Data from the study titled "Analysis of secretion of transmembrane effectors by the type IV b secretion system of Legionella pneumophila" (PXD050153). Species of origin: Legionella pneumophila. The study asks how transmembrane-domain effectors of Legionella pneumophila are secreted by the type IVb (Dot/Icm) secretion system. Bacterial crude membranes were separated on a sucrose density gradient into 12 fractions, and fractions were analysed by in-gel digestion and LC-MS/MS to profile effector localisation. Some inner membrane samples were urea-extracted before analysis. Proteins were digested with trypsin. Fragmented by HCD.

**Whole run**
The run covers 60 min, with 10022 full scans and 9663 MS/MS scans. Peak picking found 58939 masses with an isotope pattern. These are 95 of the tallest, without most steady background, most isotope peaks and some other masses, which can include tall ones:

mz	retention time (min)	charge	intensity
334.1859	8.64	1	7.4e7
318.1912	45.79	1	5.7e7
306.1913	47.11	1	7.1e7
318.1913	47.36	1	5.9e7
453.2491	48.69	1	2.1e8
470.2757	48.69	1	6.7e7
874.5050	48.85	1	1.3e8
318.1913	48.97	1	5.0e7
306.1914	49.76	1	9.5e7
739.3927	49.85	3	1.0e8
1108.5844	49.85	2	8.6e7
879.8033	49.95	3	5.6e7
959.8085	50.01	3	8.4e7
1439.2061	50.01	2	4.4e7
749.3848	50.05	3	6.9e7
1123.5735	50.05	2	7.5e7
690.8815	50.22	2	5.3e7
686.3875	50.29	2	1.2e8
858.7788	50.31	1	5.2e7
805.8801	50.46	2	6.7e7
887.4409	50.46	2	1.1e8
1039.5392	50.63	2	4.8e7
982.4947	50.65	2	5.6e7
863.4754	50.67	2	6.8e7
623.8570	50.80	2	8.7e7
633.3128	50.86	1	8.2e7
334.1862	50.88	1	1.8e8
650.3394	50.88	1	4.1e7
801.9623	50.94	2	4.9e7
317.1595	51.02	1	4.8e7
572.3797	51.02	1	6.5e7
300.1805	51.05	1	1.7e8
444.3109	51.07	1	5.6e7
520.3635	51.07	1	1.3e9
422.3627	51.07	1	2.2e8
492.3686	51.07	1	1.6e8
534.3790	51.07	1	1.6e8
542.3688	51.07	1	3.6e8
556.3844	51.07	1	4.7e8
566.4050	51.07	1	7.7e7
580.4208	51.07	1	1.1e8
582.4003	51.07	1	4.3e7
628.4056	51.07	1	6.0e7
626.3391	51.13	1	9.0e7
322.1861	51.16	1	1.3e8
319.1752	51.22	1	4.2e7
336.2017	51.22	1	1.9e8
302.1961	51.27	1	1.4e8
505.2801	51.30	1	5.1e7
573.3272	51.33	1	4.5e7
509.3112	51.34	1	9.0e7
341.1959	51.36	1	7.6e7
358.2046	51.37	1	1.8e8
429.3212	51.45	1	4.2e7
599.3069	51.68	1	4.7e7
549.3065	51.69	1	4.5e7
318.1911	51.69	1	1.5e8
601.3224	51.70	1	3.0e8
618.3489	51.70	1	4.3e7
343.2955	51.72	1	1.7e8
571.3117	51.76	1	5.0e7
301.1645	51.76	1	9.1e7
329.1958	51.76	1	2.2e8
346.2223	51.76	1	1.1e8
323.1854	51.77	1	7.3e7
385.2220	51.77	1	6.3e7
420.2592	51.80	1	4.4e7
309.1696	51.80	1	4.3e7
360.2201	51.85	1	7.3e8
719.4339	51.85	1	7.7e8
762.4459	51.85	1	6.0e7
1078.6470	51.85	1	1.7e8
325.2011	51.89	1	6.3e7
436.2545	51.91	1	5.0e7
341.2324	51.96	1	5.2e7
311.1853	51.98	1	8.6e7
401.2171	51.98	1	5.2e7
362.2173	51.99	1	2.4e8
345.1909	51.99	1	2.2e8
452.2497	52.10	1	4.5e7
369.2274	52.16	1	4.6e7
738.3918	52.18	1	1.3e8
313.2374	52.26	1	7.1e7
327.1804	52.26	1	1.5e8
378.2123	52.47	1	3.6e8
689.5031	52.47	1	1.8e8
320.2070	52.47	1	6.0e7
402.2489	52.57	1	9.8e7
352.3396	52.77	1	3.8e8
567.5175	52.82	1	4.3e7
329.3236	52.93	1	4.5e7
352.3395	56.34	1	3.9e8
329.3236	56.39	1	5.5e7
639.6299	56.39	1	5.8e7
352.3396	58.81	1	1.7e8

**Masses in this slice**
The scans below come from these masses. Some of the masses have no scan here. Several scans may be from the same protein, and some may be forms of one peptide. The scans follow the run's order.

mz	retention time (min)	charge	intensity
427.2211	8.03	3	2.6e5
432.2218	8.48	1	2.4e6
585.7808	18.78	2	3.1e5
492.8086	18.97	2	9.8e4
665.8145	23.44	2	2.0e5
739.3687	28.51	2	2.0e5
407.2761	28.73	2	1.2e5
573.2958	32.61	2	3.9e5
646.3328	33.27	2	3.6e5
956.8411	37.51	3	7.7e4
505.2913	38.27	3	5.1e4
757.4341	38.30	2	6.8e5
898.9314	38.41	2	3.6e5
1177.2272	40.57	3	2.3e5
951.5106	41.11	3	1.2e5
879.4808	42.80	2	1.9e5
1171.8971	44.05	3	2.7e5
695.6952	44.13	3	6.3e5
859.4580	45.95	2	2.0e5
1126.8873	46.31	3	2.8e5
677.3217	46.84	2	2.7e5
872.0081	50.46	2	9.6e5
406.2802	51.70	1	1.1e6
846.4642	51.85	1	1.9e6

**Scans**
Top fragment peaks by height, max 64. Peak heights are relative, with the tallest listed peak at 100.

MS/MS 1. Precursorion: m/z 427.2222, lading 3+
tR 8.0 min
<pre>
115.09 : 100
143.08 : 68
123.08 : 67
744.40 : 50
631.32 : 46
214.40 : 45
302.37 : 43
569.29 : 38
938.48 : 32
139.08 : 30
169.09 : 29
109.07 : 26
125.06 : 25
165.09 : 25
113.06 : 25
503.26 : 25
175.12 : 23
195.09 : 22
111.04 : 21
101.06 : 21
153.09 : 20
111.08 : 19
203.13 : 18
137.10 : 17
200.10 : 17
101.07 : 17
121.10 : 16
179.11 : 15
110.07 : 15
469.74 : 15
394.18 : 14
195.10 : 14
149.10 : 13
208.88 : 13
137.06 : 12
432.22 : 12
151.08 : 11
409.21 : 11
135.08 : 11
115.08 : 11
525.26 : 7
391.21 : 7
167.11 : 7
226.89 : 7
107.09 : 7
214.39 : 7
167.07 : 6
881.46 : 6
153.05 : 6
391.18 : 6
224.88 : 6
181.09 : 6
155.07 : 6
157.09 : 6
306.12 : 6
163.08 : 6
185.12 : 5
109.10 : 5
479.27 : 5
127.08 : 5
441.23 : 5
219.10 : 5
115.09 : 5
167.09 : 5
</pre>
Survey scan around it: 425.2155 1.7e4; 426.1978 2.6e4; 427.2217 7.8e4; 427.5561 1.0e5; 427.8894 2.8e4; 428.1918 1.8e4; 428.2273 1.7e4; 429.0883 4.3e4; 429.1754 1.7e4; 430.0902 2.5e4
Ion assignments: a2 (115.09); b2 (143.08); y6 (744.40); y5 (631.32); y10^2 (569.29); y8 (938.48); y4 (503.26); y1 (175.12); immonium Q (101.07); immonium H (110.07); y8^2 (469.74); internal AQGH (394.18); y3 (432.22); y9-NH3^2 (525.26); y7 (881.46); y7^2 (441.23)
Peptide: AAAQGHLQAQER
Certainty: confident, 99%
Lower-ranked matches: none
Protein: TPR repeat protein (lpg1062, Q5ZWM3)

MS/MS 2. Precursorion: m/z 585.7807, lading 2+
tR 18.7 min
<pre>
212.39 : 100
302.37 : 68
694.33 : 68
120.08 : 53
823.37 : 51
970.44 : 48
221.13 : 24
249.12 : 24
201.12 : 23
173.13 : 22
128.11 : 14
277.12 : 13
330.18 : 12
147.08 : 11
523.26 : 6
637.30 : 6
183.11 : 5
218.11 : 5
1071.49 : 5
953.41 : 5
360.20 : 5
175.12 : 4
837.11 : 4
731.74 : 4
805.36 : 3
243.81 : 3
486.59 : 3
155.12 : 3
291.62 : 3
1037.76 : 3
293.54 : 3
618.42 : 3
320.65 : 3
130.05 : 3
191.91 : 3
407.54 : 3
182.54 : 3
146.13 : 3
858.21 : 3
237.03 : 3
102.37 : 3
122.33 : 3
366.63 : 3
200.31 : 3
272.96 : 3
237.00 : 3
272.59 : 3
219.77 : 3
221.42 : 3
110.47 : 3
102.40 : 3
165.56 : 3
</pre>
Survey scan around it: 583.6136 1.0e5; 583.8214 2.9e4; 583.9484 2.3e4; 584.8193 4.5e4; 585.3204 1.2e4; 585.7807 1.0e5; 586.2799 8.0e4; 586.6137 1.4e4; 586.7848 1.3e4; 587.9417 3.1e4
Ion assignments: y6 (694.33); immonium F (120.08); y7 (823.37); y8 (970.44); internal TF-CO (221.13); internal TF (249.12); b2 (201.12); a2 (173.13); internal FE (277.12); b3-H2O (330.18); y4 (523.26); y5 (637.30); b2-H2O (183.11); y9 (1071.49); y8-NH3 (953.41); y3 (360.20); y1 (175.12); y7-H2O (805.36)
Peptide: VTFEGNYNAR
Certainty: confident, 99%
Lower-ranked matches: none
Protein: Tol-Pal system protein TolB (tolB, Q5ZV69)

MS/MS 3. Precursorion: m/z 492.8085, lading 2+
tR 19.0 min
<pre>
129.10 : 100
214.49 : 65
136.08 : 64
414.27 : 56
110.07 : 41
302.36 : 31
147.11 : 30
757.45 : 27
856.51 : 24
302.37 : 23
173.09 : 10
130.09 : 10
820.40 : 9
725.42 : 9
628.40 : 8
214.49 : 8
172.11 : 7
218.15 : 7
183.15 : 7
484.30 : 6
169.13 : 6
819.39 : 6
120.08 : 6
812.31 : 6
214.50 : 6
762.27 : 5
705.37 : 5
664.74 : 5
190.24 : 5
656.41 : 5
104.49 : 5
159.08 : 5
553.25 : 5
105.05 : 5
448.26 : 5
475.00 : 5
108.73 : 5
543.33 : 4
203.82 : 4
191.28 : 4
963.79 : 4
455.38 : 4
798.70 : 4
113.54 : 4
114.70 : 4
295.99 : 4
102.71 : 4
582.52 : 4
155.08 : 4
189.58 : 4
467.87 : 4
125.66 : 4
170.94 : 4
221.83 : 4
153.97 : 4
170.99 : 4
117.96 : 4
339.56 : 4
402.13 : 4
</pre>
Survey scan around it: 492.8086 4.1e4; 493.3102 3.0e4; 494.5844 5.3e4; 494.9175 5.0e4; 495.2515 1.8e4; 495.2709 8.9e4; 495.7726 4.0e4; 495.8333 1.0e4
Ion assignments: y1-H2O (129.10); y4 (414.27); y1 (147.11); y7 (757.45); y8 (856.51); y1-NH3 (130.09); b7 (725.42); y6 (628.40); precursor-NH3^2 (484.30)
Peptide: KVETIPGIK
Certainty: confident, 99%
Lower-ranked matches: none
Protein: Lipoprotein-releasing ABC transporter permease subunit (JBJ86_15185, A0AAN5PLY4)

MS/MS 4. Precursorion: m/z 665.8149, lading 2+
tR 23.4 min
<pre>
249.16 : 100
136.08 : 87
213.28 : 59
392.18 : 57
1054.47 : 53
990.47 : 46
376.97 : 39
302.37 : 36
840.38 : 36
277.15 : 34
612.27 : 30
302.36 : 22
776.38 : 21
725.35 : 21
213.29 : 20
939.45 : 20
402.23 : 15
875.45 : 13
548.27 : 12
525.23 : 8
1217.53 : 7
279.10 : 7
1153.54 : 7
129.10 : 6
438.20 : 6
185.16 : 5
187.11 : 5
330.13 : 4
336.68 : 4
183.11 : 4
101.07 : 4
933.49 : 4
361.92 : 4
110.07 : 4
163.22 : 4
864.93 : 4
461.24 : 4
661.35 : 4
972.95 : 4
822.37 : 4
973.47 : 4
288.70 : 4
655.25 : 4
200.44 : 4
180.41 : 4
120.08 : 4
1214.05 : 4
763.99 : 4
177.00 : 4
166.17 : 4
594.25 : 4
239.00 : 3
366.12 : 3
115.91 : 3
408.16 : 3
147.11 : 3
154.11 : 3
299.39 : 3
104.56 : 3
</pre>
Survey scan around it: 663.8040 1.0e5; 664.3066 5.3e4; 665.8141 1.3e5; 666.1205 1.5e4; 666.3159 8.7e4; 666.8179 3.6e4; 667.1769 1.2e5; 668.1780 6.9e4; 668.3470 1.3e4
Ion assignments: a2 (249.16); immonium Y (136.08); b3 (392.18); y10 (1054.47); y10-CH4SO (990.47); y8 (840.38); b2 (277.15); y6 (612.27); y8-CH4SO (776.38); y7 (725.35); y9 (939.45); y9-CH4SO (875.45); y6-CH4SO (548.27); y5 (525.23); y11 (1217.53); internal YD (279.10); y11-CH4SO (1153.54); y1-H2O (129.10); y4 (438.20); internal DVD (330.13); y5-CH4SO (461.24); y7-CH4SO (661.35); y8-H2O (822.37); y6-H2O (594.25); y1 (147.11)
Peptide: IYDVDLSSGSM[Oxidation]K
Certainty: confident, 99%
Lower-ranked matches: none
Protein: Tol-Pal system protein TolB (tolB, Q5ZV69)

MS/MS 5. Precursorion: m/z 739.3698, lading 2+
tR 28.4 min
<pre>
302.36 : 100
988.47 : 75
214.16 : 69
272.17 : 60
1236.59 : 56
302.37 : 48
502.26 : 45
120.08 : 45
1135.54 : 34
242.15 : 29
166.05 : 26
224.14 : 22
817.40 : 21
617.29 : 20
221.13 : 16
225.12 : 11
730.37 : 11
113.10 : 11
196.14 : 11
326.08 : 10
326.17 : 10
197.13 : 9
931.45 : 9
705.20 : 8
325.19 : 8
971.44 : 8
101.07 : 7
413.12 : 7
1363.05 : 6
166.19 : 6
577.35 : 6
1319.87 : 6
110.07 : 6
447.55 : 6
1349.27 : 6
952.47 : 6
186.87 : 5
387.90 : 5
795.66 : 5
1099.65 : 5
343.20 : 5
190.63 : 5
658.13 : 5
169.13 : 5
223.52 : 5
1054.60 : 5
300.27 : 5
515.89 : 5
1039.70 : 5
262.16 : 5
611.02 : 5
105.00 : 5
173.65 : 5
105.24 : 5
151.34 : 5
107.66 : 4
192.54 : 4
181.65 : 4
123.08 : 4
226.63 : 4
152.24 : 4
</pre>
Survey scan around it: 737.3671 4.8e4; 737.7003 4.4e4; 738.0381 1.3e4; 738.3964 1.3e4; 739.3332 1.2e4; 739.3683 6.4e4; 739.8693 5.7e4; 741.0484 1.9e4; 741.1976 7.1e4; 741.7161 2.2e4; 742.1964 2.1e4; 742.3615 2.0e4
Ion assignments: y9 (988.47); a2 (214.16); y2 (272.17); y11 (1236.59); y4 (502.26); immonium F (120.08); y10 (1135.54); b2 (242.15); b2-H2O (224.14); y7 (817.40); y5 (617.29); b2-NH3 (225.12); y6 (730.37); b3-NH3 (326.17); y8 (931.45); b3-H2O (325.19); y9-NH3 (971.44); a1 (101.07); b3 (343.20)
Peptide: QLTFGNSIDTEPR
Certainty: confident, 99%
Lower-ranked matches: none
Protein: Tol-Pal system protein TolB (tolB, Q5ZV69)

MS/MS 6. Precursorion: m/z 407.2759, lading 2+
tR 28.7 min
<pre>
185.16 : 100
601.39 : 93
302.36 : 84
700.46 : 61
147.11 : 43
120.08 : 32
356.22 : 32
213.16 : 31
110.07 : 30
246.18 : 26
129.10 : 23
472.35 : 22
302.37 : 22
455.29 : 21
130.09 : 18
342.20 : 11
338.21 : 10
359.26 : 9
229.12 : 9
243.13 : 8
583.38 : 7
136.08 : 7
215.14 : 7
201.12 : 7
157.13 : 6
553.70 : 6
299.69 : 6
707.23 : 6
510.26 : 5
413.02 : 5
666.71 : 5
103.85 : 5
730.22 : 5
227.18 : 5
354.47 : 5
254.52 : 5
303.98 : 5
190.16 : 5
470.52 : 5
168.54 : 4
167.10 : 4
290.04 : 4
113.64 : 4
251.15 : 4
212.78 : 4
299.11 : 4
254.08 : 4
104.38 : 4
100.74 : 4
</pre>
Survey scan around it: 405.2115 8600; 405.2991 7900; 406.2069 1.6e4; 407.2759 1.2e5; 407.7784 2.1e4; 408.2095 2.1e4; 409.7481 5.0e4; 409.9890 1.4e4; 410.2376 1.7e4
Ion assignments: a2 (185.16); y5 (601.39); y6 (700.46); y1 (147.11); internal EIL (356.22); b2 (213.16); y2 (246.18); y1-H2O (129.10); y4 (472.35); b4 (455.29); y1-NH3 (130.09); b3 (342.20); internal EIL-H2O (338.21); y3 (359.26); internal VE (229.12); internal EI (243.13); y5-H2O (583.38); internal EI-CO (215.14); internal VE-CO (201.12); internal IL (227.18)
Peptide: IVEILVK
Certainty: confident, 99%
Lower-ranked matches: none
Protein: Biotin carboxyl carrier protein of acetyl-CoA carboxylase (JBJ86_08630, A0AAN5PHR1)

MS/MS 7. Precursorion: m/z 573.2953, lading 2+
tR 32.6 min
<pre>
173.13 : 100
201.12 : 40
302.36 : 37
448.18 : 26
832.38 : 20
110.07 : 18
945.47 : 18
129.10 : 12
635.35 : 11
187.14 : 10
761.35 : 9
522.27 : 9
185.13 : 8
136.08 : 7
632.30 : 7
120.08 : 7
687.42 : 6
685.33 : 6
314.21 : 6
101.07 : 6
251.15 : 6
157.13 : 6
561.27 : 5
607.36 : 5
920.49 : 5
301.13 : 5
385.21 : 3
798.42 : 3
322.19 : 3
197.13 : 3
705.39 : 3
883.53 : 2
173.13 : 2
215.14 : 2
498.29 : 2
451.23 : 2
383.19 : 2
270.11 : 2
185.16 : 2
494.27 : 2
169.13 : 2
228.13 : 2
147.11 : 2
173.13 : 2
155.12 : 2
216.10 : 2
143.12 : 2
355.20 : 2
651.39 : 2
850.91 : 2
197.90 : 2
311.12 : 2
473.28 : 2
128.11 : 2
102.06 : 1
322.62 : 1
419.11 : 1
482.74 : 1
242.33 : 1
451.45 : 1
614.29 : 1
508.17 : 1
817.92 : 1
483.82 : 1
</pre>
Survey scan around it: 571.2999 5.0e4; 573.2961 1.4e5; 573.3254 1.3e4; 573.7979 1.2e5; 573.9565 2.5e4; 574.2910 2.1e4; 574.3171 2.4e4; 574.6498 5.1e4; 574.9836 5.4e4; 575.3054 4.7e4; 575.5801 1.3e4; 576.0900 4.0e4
Ion assignments: a2 (173.13); b2 (201.12); y3 (448.18); y7 (832.38); immonium H (110.07); y8 (945.47); y6 (761.35); internal IA (185.13); immonium Y (136.08); y5 (632.30); b3 (314.21); internal LH (251.15); internal IA-CO (157.13); y4 (561.27); internal HY (301.13); internal IAEA (385.21); internal ALH (322.19); internal EALH (451.23); y2 (311.12); immonium E (102.06); y5-H2O (614.29)
Peptide: TVIAEALHYE
Certainty: confident, 99%
Lower-ranked matches: none
Protein: Lipoprotein-releasing ABC transporter permease subunit (JBJ86_15185, A0AAN5PLY4)

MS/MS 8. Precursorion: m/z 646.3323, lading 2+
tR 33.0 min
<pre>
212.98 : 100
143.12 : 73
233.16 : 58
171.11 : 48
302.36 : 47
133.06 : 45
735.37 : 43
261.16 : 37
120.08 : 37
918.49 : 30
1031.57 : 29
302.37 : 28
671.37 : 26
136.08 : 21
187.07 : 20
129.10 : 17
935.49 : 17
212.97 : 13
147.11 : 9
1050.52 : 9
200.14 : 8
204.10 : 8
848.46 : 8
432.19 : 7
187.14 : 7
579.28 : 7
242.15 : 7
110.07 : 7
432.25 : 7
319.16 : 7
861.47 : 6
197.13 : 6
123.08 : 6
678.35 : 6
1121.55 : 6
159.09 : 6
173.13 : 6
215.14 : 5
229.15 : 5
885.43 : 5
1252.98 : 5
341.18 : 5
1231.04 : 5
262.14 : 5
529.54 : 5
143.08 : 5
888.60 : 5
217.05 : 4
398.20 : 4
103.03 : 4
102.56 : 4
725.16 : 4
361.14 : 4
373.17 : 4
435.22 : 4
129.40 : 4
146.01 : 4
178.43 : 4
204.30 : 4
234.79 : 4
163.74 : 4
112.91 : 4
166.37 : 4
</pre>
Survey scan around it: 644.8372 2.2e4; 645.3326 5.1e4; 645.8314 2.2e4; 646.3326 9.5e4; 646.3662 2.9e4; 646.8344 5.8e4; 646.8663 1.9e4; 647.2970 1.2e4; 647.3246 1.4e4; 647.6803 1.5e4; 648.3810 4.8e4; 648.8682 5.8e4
Ion assignments: a2 (143.12); b2 (171.11); y7 (735.37); y7-CH4SO (671.37); y1-H2O (129.10); y9 (935.49); y1 (147.11); y10 (1050.52); y8 (848.46); y5 (579.28); b3 (242.15); y4 (432.25); y3 (319.16); y6 (678.35); y11 (1121.55); y2 (262.14); internal DSLG (373.17)
Peptide: GLADSLGVM[Oxidation]IGDK
Certainty: confident, 99%
Lower-ranked matches: none
Protein: Lipoprotein-releasing ABC transporter permease subunit (JBJ86_15185, A0AAN5PLY4)

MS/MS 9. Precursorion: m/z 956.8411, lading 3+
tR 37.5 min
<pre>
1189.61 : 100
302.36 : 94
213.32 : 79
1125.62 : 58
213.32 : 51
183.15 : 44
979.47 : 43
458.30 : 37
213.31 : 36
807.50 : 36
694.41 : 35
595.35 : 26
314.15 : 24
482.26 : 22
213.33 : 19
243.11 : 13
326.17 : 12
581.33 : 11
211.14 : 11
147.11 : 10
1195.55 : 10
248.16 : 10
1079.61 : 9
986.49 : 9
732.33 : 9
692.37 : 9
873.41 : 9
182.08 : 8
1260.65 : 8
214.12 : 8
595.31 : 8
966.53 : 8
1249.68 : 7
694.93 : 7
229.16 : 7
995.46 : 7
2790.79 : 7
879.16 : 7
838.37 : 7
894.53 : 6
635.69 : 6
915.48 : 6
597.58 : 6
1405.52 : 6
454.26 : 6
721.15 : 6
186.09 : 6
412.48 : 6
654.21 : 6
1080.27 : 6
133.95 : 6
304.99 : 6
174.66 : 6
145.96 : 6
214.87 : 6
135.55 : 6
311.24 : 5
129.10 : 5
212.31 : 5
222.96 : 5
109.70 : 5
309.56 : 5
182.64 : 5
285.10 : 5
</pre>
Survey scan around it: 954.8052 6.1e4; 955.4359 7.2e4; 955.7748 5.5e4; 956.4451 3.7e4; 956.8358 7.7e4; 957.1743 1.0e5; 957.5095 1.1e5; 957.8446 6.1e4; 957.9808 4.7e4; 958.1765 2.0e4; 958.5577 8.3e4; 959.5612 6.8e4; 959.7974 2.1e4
Ion assignments: y11 (1189.61); y11-CH4SO (1125.62); a2 (183.15); y9 (979.47); y4 (458.30); b8 (807.50); b7 (694.41); b6 (595.35); internal NQA (314.15); internal PLDGV (482.26); internal PLD (326.17); internal PLDGVV (581.33); b2 (211.14); y1 (147.11); y2 (248.16); b11 (1079.61); y6 (692.37); y12 (1260.65); y11^2 (595.31); b13-H2O (1249.68); b9 (894.53); y9-CH4SO (915.48); y1-H2O (129.10)
Peptide: IPLDGVVISGQSTVNQAPITGESM[Oxidation]PITK
Certainty: probable, 90%
Lower-ranked matches: none
Protein: P-type Zn(2+) transporter (cadA2, Q8RNN4)

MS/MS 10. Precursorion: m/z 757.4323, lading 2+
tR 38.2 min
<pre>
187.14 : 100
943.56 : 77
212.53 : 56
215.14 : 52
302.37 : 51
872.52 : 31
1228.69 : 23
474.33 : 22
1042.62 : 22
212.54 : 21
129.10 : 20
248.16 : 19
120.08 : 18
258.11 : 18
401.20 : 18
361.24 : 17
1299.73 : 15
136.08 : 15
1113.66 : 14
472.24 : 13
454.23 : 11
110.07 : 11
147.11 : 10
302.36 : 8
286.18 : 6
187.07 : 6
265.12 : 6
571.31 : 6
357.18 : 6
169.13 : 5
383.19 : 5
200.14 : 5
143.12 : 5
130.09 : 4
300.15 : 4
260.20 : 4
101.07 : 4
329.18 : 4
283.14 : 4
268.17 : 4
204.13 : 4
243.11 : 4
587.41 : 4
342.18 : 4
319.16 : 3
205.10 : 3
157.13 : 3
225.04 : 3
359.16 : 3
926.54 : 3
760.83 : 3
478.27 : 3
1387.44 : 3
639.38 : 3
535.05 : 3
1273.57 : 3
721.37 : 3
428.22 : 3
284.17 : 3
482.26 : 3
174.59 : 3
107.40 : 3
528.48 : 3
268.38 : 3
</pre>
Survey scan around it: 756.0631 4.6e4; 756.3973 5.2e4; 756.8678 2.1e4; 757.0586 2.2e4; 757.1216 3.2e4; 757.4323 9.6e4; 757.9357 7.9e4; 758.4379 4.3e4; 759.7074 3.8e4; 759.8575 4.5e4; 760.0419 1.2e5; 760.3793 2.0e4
Ion assignments: a2 (187.14); y9 (943.56); b2 (215.14); y8 (872.52); y12 (1228.69); y4 (474.33); y10 (1042.62); y1-H2O (129.10); y2 (248.16); internal ADA (258.11); b4 (401.20); y3 (361.24); y13 (1299.73); y11 (1113.66); b5 (472.24); b5-H2O (454.23); y1 (147.11); b3 (286.18); internal AD (187.07); b6 (571.31); internal ADAV (357.18); b4-H2O (383.19); y1-NH3 (130.09); internal LAD (300.15); b3-H2O (268.17); internal ANG (243.11); y5 (587.41); internal VANG (342.18); y9-NH3 (926.54)
Peptide: TLADAVANGNILLTK
Certainty: confident, 99%
Lower-ranked matches: none
Protein: Tol-Pal system protein TolB (tolB, Q5ZV69)

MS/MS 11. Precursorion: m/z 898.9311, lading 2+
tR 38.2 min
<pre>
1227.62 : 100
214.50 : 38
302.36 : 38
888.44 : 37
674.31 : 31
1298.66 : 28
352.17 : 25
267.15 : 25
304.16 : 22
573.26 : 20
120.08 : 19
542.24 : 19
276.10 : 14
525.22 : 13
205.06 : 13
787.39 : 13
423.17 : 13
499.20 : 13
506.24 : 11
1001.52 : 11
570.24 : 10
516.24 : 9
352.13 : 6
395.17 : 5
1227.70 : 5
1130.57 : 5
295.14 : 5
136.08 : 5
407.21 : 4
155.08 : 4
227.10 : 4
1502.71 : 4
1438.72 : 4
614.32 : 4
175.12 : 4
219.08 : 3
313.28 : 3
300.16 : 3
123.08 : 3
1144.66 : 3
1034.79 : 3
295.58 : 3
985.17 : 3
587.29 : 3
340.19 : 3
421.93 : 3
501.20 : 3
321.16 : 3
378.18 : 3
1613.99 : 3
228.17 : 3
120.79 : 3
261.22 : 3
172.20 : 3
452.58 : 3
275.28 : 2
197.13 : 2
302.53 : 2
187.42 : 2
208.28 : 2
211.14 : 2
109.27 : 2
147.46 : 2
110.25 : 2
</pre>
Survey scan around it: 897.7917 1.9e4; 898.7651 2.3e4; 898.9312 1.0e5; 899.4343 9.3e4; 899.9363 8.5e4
Ion assignments: y11 (1227.62); y8 (888.44); y6 (674.31); y12 (1298.66); b3 (352.17); a2 (267.15); y2 (304.16); y5 (573.26); immonium F (120.08); a5 (542.24); internal GM[Oxidation]A (276.10); internal GM[Oxidation] (205.06); y7 (787.39); internal FGM[Oxidation]A (423.17); b4 (499.20); b5-CH4SO (506.24); y9 (1001.52); b5 (570.24); y4 (516.24); internal FGM[Oxidation] (352.13); y10 (1130.57); b2 (295.14); internal GP (155.08); internal PE (227.10); y14 (1502.71); y14-CH4SO (1438.72); y11^2 (614.32); y1 (175.12); internal M[Oxidation]A (219.08); internal PEI (340.19)
Peptide: FFGM[Oxidation]APEITITGPDER
Certainty: confident, 99%
Lower-ranked matches: none
Protein: Lipoprotein-releasing ABC transporter permease subunit (JBJ86_15185, A0AAN5PLY4)

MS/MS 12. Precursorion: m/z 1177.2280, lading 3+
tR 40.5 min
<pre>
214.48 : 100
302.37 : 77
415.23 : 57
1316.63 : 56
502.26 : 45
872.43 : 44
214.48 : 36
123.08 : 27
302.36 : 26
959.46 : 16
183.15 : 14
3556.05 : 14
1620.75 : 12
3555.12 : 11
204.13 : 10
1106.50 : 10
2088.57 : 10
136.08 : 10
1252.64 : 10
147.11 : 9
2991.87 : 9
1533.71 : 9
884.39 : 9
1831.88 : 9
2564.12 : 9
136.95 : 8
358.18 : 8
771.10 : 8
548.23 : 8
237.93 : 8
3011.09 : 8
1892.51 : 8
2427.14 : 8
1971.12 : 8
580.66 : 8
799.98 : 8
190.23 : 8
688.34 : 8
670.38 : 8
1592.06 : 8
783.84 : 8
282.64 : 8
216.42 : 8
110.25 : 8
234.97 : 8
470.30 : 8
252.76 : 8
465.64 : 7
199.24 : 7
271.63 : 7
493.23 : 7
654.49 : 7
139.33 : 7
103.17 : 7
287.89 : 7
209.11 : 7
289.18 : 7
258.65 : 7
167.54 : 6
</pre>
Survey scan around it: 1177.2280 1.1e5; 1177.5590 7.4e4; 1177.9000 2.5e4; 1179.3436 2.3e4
Ion assignments: y4 (415.23); y12 (1316.63); y5 (502.26); y8 (872.43); y9 (959.46); y2 (204.13); y10 (1106.50); immonium Y (136.08); y12-CH4SO (1252.64); y1 (147.11); y17 (1831.88); internal PIM[Oxidation] (358.18); y6 (688.34); b15-H2O^2 (783.84); b4 (493.23)
Peptide: YSLEVADADGHNPQSLLVSSEPIM[Oxidation]SPSWSPNGK with an M+1 precursor
Certainty: probable, 85%
Lower-ranked matches: none
Protein: Tol-Pal system protein TolB (tolB, Q5ZV69)

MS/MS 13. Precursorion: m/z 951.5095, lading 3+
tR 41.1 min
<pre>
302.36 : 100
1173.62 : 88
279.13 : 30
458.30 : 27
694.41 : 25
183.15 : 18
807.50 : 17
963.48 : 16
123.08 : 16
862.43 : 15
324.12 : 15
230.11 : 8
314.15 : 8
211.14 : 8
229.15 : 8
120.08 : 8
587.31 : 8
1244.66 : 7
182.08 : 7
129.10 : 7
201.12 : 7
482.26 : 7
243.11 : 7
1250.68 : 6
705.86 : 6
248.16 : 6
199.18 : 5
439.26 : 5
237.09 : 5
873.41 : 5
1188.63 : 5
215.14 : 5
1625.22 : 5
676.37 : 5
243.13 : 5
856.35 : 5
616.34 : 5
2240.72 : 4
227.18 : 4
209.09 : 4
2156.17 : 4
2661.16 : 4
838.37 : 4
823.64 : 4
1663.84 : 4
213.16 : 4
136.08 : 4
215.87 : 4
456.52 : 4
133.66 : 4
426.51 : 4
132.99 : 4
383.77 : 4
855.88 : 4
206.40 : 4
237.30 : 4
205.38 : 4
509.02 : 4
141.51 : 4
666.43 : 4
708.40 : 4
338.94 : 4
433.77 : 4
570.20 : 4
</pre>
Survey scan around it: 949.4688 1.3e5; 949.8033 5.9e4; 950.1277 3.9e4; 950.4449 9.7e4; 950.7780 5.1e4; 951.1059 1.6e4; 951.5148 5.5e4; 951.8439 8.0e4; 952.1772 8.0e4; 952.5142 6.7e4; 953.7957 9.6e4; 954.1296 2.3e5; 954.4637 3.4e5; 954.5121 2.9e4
Compared with scan 9, the neutral mass is about 15.99 Da lighter. Recurring here: scan 9's b2, b7, b8, y2 and y4. Shifted by that mass, divided by the ion's charge: that scan's y6 to 676.37, y9 to 963.48, y11 to 1173.62, y11^2 to 587.31, y12 to 1244.66.
Ion assignments: y11 (1173.62); y4 (458.30); b7 (694.41); a2 (183.15); b8 (807.50); y9 (963.48); y8 (862.43); internal NQA (314.15); b2 (211.14); y11^2 (587.31); y12 (1244.66); y1-H2O (129.10); internal PLDGV (482.26); y2 (248.16); b4 (439.26); y6 (676.37)
Peptide: IPLDGVVISGQSTVNQAPITGESMPITK
Certainty: probable, 90%
Lower-ranked matches: none
Protein: P-type Zn(2+) transporter (cadA2, Q8RNN4)

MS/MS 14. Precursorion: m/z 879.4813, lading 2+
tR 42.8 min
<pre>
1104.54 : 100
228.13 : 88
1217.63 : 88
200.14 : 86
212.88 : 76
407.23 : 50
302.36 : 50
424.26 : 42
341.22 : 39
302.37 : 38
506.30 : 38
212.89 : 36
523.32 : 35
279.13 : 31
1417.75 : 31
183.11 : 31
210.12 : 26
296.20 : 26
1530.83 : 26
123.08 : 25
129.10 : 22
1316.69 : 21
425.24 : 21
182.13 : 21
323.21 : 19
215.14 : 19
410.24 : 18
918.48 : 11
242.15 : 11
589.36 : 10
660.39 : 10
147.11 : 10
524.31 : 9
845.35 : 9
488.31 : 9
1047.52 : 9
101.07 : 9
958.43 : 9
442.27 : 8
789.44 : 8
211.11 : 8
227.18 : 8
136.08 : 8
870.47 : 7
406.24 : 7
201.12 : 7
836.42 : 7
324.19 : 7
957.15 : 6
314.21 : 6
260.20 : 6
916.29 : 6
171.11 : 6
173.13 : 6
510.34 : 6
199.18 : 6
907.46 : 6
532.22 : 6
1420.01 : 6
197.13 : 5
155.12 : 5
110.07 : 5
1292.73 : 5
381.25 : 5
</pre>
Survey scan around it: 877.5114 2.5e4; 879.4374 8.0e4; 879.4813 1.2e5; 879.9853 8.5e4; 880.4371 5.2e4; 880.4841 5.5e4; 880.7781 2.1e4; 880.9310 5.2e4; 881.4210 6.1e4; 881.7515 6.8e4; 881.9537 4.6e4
Ion assignments: y10 (1104.54); b2 (228.13); y11 (1217.63); a2 (200.14); b4-H2O (424.26); b3 (341.22); b5-H2O (523.32); y13 (1417.75); internal TV-H2O (183.11); b2-H2O (210.12); internal VIT-H2O (296.20); y14 (1530.83); y1-H2O (129.10); y12 (1316.69); b4-NH3 (425.24); b3-H2O (323.21); internal IT (215.14); y8 (918.48); y5 (589.36); y6 (660.39); y1 (147.11); b5-NH3 (524.31); y4 (488.31); y9 (1047.52); a1 (101.07); b4 (442.27); y7 (789.44); b2-NH3 (211.11); internal LI (227.18); precursor-H2O^2 (870.47); internal TV (201.12); b3-NH3 (324.19); internal VIT (314.21); y2 (260.20); internal LG (171.11); internal TV-CO (173.13); internal LI-CO (199.18); internal IT-H2O (197.13)
Peptide: QVITVLGEEEATDLIK
Certainty: confident, 99%
Lower-ranked matches: none
Protein: Hsp33 family molecular chaperone HslO (JBJ86_04215, A0AAN5T0G6)

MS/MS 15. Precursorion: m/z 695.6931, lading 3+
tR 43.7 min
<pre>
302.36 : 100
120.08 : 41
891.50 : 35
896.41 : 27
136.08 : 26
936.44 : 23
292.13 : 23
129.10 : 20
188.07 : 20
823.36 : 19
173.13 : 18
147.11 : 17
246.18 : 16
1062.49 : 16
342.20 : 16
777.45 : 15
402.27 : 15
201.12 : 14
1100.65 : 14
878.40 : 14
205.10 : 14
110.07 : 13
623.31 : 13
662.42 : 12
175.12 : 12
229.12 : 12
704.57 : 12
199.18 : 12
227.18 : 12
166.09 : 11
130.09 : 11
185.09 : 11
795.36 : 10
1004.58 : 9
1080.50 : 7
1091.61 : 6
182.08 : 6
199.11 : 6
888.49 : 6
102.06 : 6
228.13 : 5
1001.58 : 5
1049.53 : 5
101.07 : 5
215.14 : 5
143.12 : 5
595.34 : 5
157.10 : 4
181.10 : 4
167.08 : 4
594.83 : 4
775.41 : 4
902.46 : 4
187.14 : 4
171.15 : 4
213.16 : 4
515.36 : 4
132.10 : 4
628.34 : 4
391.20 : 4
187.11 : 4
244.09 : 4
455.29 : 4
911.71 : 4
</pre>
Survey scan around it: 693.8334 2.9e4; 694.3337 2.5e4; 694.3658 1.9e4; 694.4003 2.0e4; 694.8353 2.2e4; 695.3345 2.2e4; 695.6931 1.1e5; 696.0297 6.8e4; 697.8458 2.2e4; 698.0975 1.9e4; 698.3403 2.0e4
Ion assignments: none
Peptide: unknown

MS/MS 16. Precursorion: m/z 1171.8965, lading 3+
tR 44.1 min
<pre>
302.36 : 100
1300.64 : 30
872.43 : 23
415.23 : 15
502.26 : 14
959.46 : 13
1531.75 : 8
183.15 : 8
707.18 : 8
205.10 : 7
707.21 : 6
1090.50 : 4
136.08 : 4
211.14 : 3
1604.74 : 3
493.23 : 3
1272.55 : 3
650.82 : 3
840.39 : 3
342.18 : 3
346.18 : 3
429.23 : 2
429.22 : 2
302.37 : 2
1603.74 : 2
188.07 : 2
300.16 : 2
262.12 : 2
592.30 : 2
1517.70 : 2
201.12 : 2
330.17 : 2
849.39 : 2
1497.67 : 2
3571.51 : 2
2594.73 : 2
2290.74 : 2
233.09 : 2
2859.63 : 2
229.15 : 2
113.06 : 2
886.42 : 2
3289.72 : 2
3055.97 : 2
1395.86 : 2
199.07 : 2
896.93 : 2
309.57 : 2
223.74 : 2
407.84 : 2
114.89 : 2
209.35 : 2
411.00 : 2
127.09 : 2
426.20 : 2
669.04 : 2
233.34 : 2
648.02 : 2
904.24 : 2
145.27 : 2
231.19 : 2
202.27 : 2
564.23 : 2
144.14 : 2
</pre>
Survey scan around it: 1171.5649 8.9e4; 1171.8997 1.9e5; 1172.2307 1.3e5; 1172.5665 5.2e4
Ion assignments: y12 (1300.64); y8 (872.43); y4 (415.23); y5 (502.26); y9 (959.46); y10 (1090.50); immonium Y (136.08); y15 13C (1604.74); b4 (493.23); b12 (1272.55); y12^2 (650.82); b16-H2O^2 (840.39); internal PIM (342.18); b3-H2O (346.18); internal SLEV (429.23); internal PIMS (429.22); y15 (1603.74); internal EVA (300.16); b5 (592.30); internal SLE (330.17); b8 (849.39); b14 (1497.67); b2-H2O (233.09); b17-H2O^2 (896.93)
Peptide: YSLEVADADGHNPQSLLVSSEPIMSPSWSPNGK with an M+1 precursor
Certainty: probable, 90%
Lower-ranked matches: none
Protein: Tol-Pal system protein TolB (tolB, Q5ZV69)

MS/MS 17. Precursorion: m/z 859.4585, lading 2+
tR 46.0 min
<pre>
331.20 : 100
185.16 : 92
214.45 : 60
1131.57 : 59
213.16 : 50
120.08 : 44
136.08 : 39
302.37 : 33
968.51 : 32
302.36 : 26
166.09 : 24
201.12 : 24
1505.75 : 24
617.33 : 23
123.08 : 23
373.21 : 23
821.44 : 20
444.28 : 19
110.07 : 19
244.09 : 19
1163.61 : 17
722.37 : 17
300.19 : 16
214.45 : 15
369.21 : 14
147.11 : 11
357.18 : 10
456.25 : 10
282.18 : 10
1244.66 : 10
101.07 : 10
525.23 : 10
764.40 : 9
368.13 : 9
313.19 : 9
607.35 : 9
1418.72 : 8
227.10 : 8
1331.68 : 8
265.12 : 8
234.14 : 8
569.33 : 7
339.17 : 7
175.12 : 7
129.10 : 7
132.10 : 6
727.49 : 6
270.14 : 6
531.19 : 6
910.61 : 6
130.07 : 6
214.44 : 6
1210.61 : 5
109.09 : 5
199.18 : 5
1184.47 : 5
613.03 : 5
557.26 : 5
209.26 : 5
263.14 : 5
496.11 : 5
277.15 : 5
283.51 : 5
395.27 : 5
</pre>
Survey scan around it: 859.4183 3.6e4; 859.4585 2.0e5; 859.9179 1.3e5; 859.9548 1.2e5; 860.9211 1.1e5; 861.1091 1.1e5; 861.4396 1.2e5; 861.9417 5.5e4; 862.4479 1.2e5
Ion assignments: y3 (331.20); a2 (185.16); y9 (1131.57); b2 (213.16); immonium F (120.08); immonium Y (136.08); y8 (968.51); internal LS (201.12); y13 (1505.75); y7 (821.44); y4 (444.28); y6 (722.37); b3 (300.19); b4-H2O (369.21); y1 (147.11); b5-H2O (456.25); b3-H2O (282.18); y10 (1244.66); internal YFVD (525.23); y3-H2O (313.19); y5 (607.35); y12 (1418.72); y11 (1331.68); y2 (234.14); b6-H2O (569.33); y1-H2O (129.10); internal IY (277.15)
Peptide: VLSSSIYFVDYLPSK
Certainty: confident, 99%
Lower-ranked matches: none
Protein: Lipoprotein-releasing ABC transporter permease subunit (JBJ86_15185, A0AAN5PLY4)
Probably mixed in: FGM[Oxidation]GFAQTVFPFPEK (2+), giving y3 (373.21); y5 (617.33); y6 (764.40); y10 (1163.61)

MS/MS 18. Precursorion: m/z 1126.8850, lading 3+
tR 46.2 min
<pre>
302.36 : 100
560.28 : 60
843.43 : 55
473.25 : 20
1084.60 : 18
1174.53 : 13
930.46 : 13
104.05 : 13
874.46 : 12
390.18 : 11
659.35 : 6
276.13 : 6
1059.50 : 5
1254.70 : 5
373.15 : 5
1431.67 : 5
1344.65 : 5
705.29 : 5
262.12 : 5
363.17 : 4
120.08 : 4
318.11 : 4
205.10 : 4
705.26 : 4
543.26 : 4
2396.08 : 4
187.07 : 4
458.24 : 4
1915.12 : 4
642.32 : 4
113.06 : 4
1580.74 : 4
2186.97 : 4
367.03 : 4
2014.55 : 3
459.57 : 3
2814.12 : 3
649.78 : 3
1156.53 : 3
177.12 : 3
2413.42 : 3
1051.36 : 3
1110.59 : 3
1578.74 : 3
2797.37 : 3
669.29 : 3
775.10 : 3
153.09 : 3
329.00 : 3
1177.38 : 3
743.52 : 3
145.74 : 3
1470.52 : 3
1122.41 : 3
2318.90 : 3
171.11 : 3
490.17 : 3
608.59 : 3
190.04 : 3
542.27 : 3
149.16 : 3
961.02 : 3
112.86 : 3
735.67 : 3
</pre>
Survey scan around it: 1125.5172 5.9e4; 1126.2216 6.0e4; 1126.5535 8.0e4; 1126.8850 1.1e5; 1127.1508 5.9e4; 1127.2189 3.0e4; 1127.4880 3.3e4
Ion assignments: y5 (560.28); y8 (843.43); y4 (473.25); y9 (930.46); y6 (659.35); b2 (276.13); y10 (1059.50); b3-H2O (373.15); y14 (1431.67); y13 (1344.65); a3 (363.17); immonium F (120.08); b5-H2O (543.26); b6-H2O (642.32); b12-H2O (1156.53); y15 (1578.74); internal IG (171.11); y5-H2O (542.27)
Peptide: QFN[Deamidated]IGVQNTGGGPISNLTFSGLDESPSVSPNSR with an M+1 precursor
Certainty: unlikely, 30%
Lower-ranked matches: QFNIGVQN[Deamidated]TGGGPISNLTFSGLDESPSVSPNSR with an M+1 precursor - unlikely, 20%; QFNIGVQNTGGGPISN[Deamidated]LTFSGLDESPSVSPNSR with an M+1 precursor - unlikely, 15%; QFNIGVQNTGGGPISNLTFSGLDESPSVSPNSR with an M+2 precursor - unlikely, 15%
Protein: Tol-Pal system protein TolB (tolB, Q5ZV69)

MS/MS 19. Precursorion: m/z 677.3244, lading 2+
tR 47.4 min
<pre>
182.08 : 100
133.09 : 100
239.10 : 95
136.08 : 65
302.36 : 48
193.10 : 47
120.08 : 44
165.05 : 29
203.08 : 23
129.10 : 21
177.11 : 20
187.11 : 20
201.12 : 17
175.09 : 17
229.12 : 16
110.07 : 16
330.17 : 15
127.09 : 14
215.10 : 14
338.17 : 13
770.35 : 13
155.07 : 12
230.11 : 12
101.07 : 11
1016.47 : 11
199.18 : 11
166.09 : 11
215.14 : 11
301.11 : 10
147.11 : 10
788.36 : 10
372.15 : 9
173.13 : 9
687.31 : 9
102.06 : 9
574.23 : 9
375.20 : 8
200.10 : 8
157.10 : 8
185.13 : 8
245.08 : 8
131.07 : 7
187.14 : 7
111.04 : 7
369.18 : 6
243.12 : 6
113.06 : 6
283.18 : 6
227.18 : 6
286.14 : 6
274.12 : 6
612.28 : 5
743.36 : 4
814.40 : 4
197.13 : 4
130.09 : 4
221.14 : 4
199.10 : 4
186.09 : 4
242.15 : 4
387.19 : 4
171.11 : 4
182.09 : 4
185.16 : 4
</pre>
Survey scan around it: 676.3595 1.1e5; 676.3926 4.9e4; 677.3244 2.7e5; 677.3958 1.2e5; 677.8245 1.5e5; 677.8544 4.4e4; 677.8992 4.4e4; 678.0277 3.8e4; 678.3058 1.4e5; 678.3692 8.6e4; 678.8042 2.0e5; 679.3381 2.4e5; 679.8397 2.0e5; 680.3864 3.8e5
Ion assignments: none
Peptide: unassigned

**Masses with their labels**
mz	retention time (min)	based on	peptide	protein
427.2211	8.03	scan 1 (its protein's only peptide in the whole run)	AAAQGHLQAQER	TPR repeat protein (Q5ZWM3) (rests on one peptide)
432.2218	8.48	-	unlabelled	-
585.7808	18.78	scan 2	VTFEGNYNAR	tolB
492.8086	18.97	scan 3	KVETIPGIK	Lipoprotein-releasing ABC transporter permease subunit (A0AAN5PLY4)
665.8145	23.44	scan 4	IYDVDLSSGSM[Oxidation]K	tolB
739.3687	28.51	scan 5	QLTFGNSIDTEPR	tolB
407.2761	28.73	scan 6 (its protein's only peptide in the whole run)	IVEILVK	Biotin carboxyl carrier protein of acetyl-CoA carboxylase (A0AAN5PHR1) (rests on one peptide)
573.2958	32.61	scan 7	TVIAEALHYE	Lipoprotein-releasing ABC transporter permease subunit (A0AAN5PLY4)
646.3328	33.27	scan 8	GLADSLGVM[Oxidation]IGDK	Lipoprotein-releasing ABC transporter permease subunit (A0AAN5PLY4)
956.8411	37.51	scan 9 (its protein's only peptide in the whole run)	IPLDGVVISGQSTVNQAPITGESM[Oxidation]PITK	cadA2 (rests on one peptide)
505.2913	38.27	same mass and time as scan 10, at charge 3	TLADAVANGNILLTK	tolB
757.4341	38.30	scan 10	TLADAVANGNILLTK	tolB
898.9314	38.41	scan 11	FFGM[Oxidation]APEITITGPDER	Lipoprotein-releasing ABC transporter permease subunit (A0AAN5PLY4)
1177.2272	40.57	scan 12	YSLEVADADGHNPQSLLVSSEPIM[Oxidation]SPSWSPNGK with an M+1 precursor	tolB
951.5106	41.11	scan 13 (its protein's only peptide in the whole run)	IPLDGVVISGQSTVNQAPITGESMPITK	cadA2 (rests on one peptide)
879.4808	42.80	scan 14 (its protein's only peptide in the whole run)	QVITVLGEEEATDLIK	Hsp33 family molecular chaperone HslO (A0AAN5T0G6) (rests on one peptide)
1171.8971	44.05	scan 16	YSLEVADADGHNPQSLLVSSEPIMSPSWSPNGK with an M+1 precursor	tolB
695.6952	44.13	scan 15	unlabelled	-
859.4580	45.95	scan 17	VLSSSIYFVDYLPSK	Lipoprotein-releasing ABC transporter permease subunit (A0AAN5PLY4)
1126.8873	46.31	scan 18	QFN[Deamidated]IGVQNTGGGPISNLTFSGLDESPSVSPNSR with an M+1 precursor (uncertain)	tolB
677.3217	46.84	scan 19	unlabelled	-
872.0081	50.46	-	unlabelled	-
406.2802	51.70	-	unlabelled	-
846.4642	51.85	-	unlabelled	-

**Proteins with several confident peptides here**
- Scans 2, 4, 5, 10, 12, 16 and 18: 6 peptides of Tol-Pal system protein TolB (tolB, Q5ZV69). These scans cover residues 105-119, 168-200, 258-282, 315-324 and 343-375 of its 419 residues.
- Scans 3, 7, 8, 11 and 17: 5 peptides of Lipoprotein-releasing ABC transporter permease subunit (JBJ86_15185, A0AAN5PLY4). These scans cover residues 95-110, 120-128, 187-199, 397-411 and 442-451 of its 451 residues.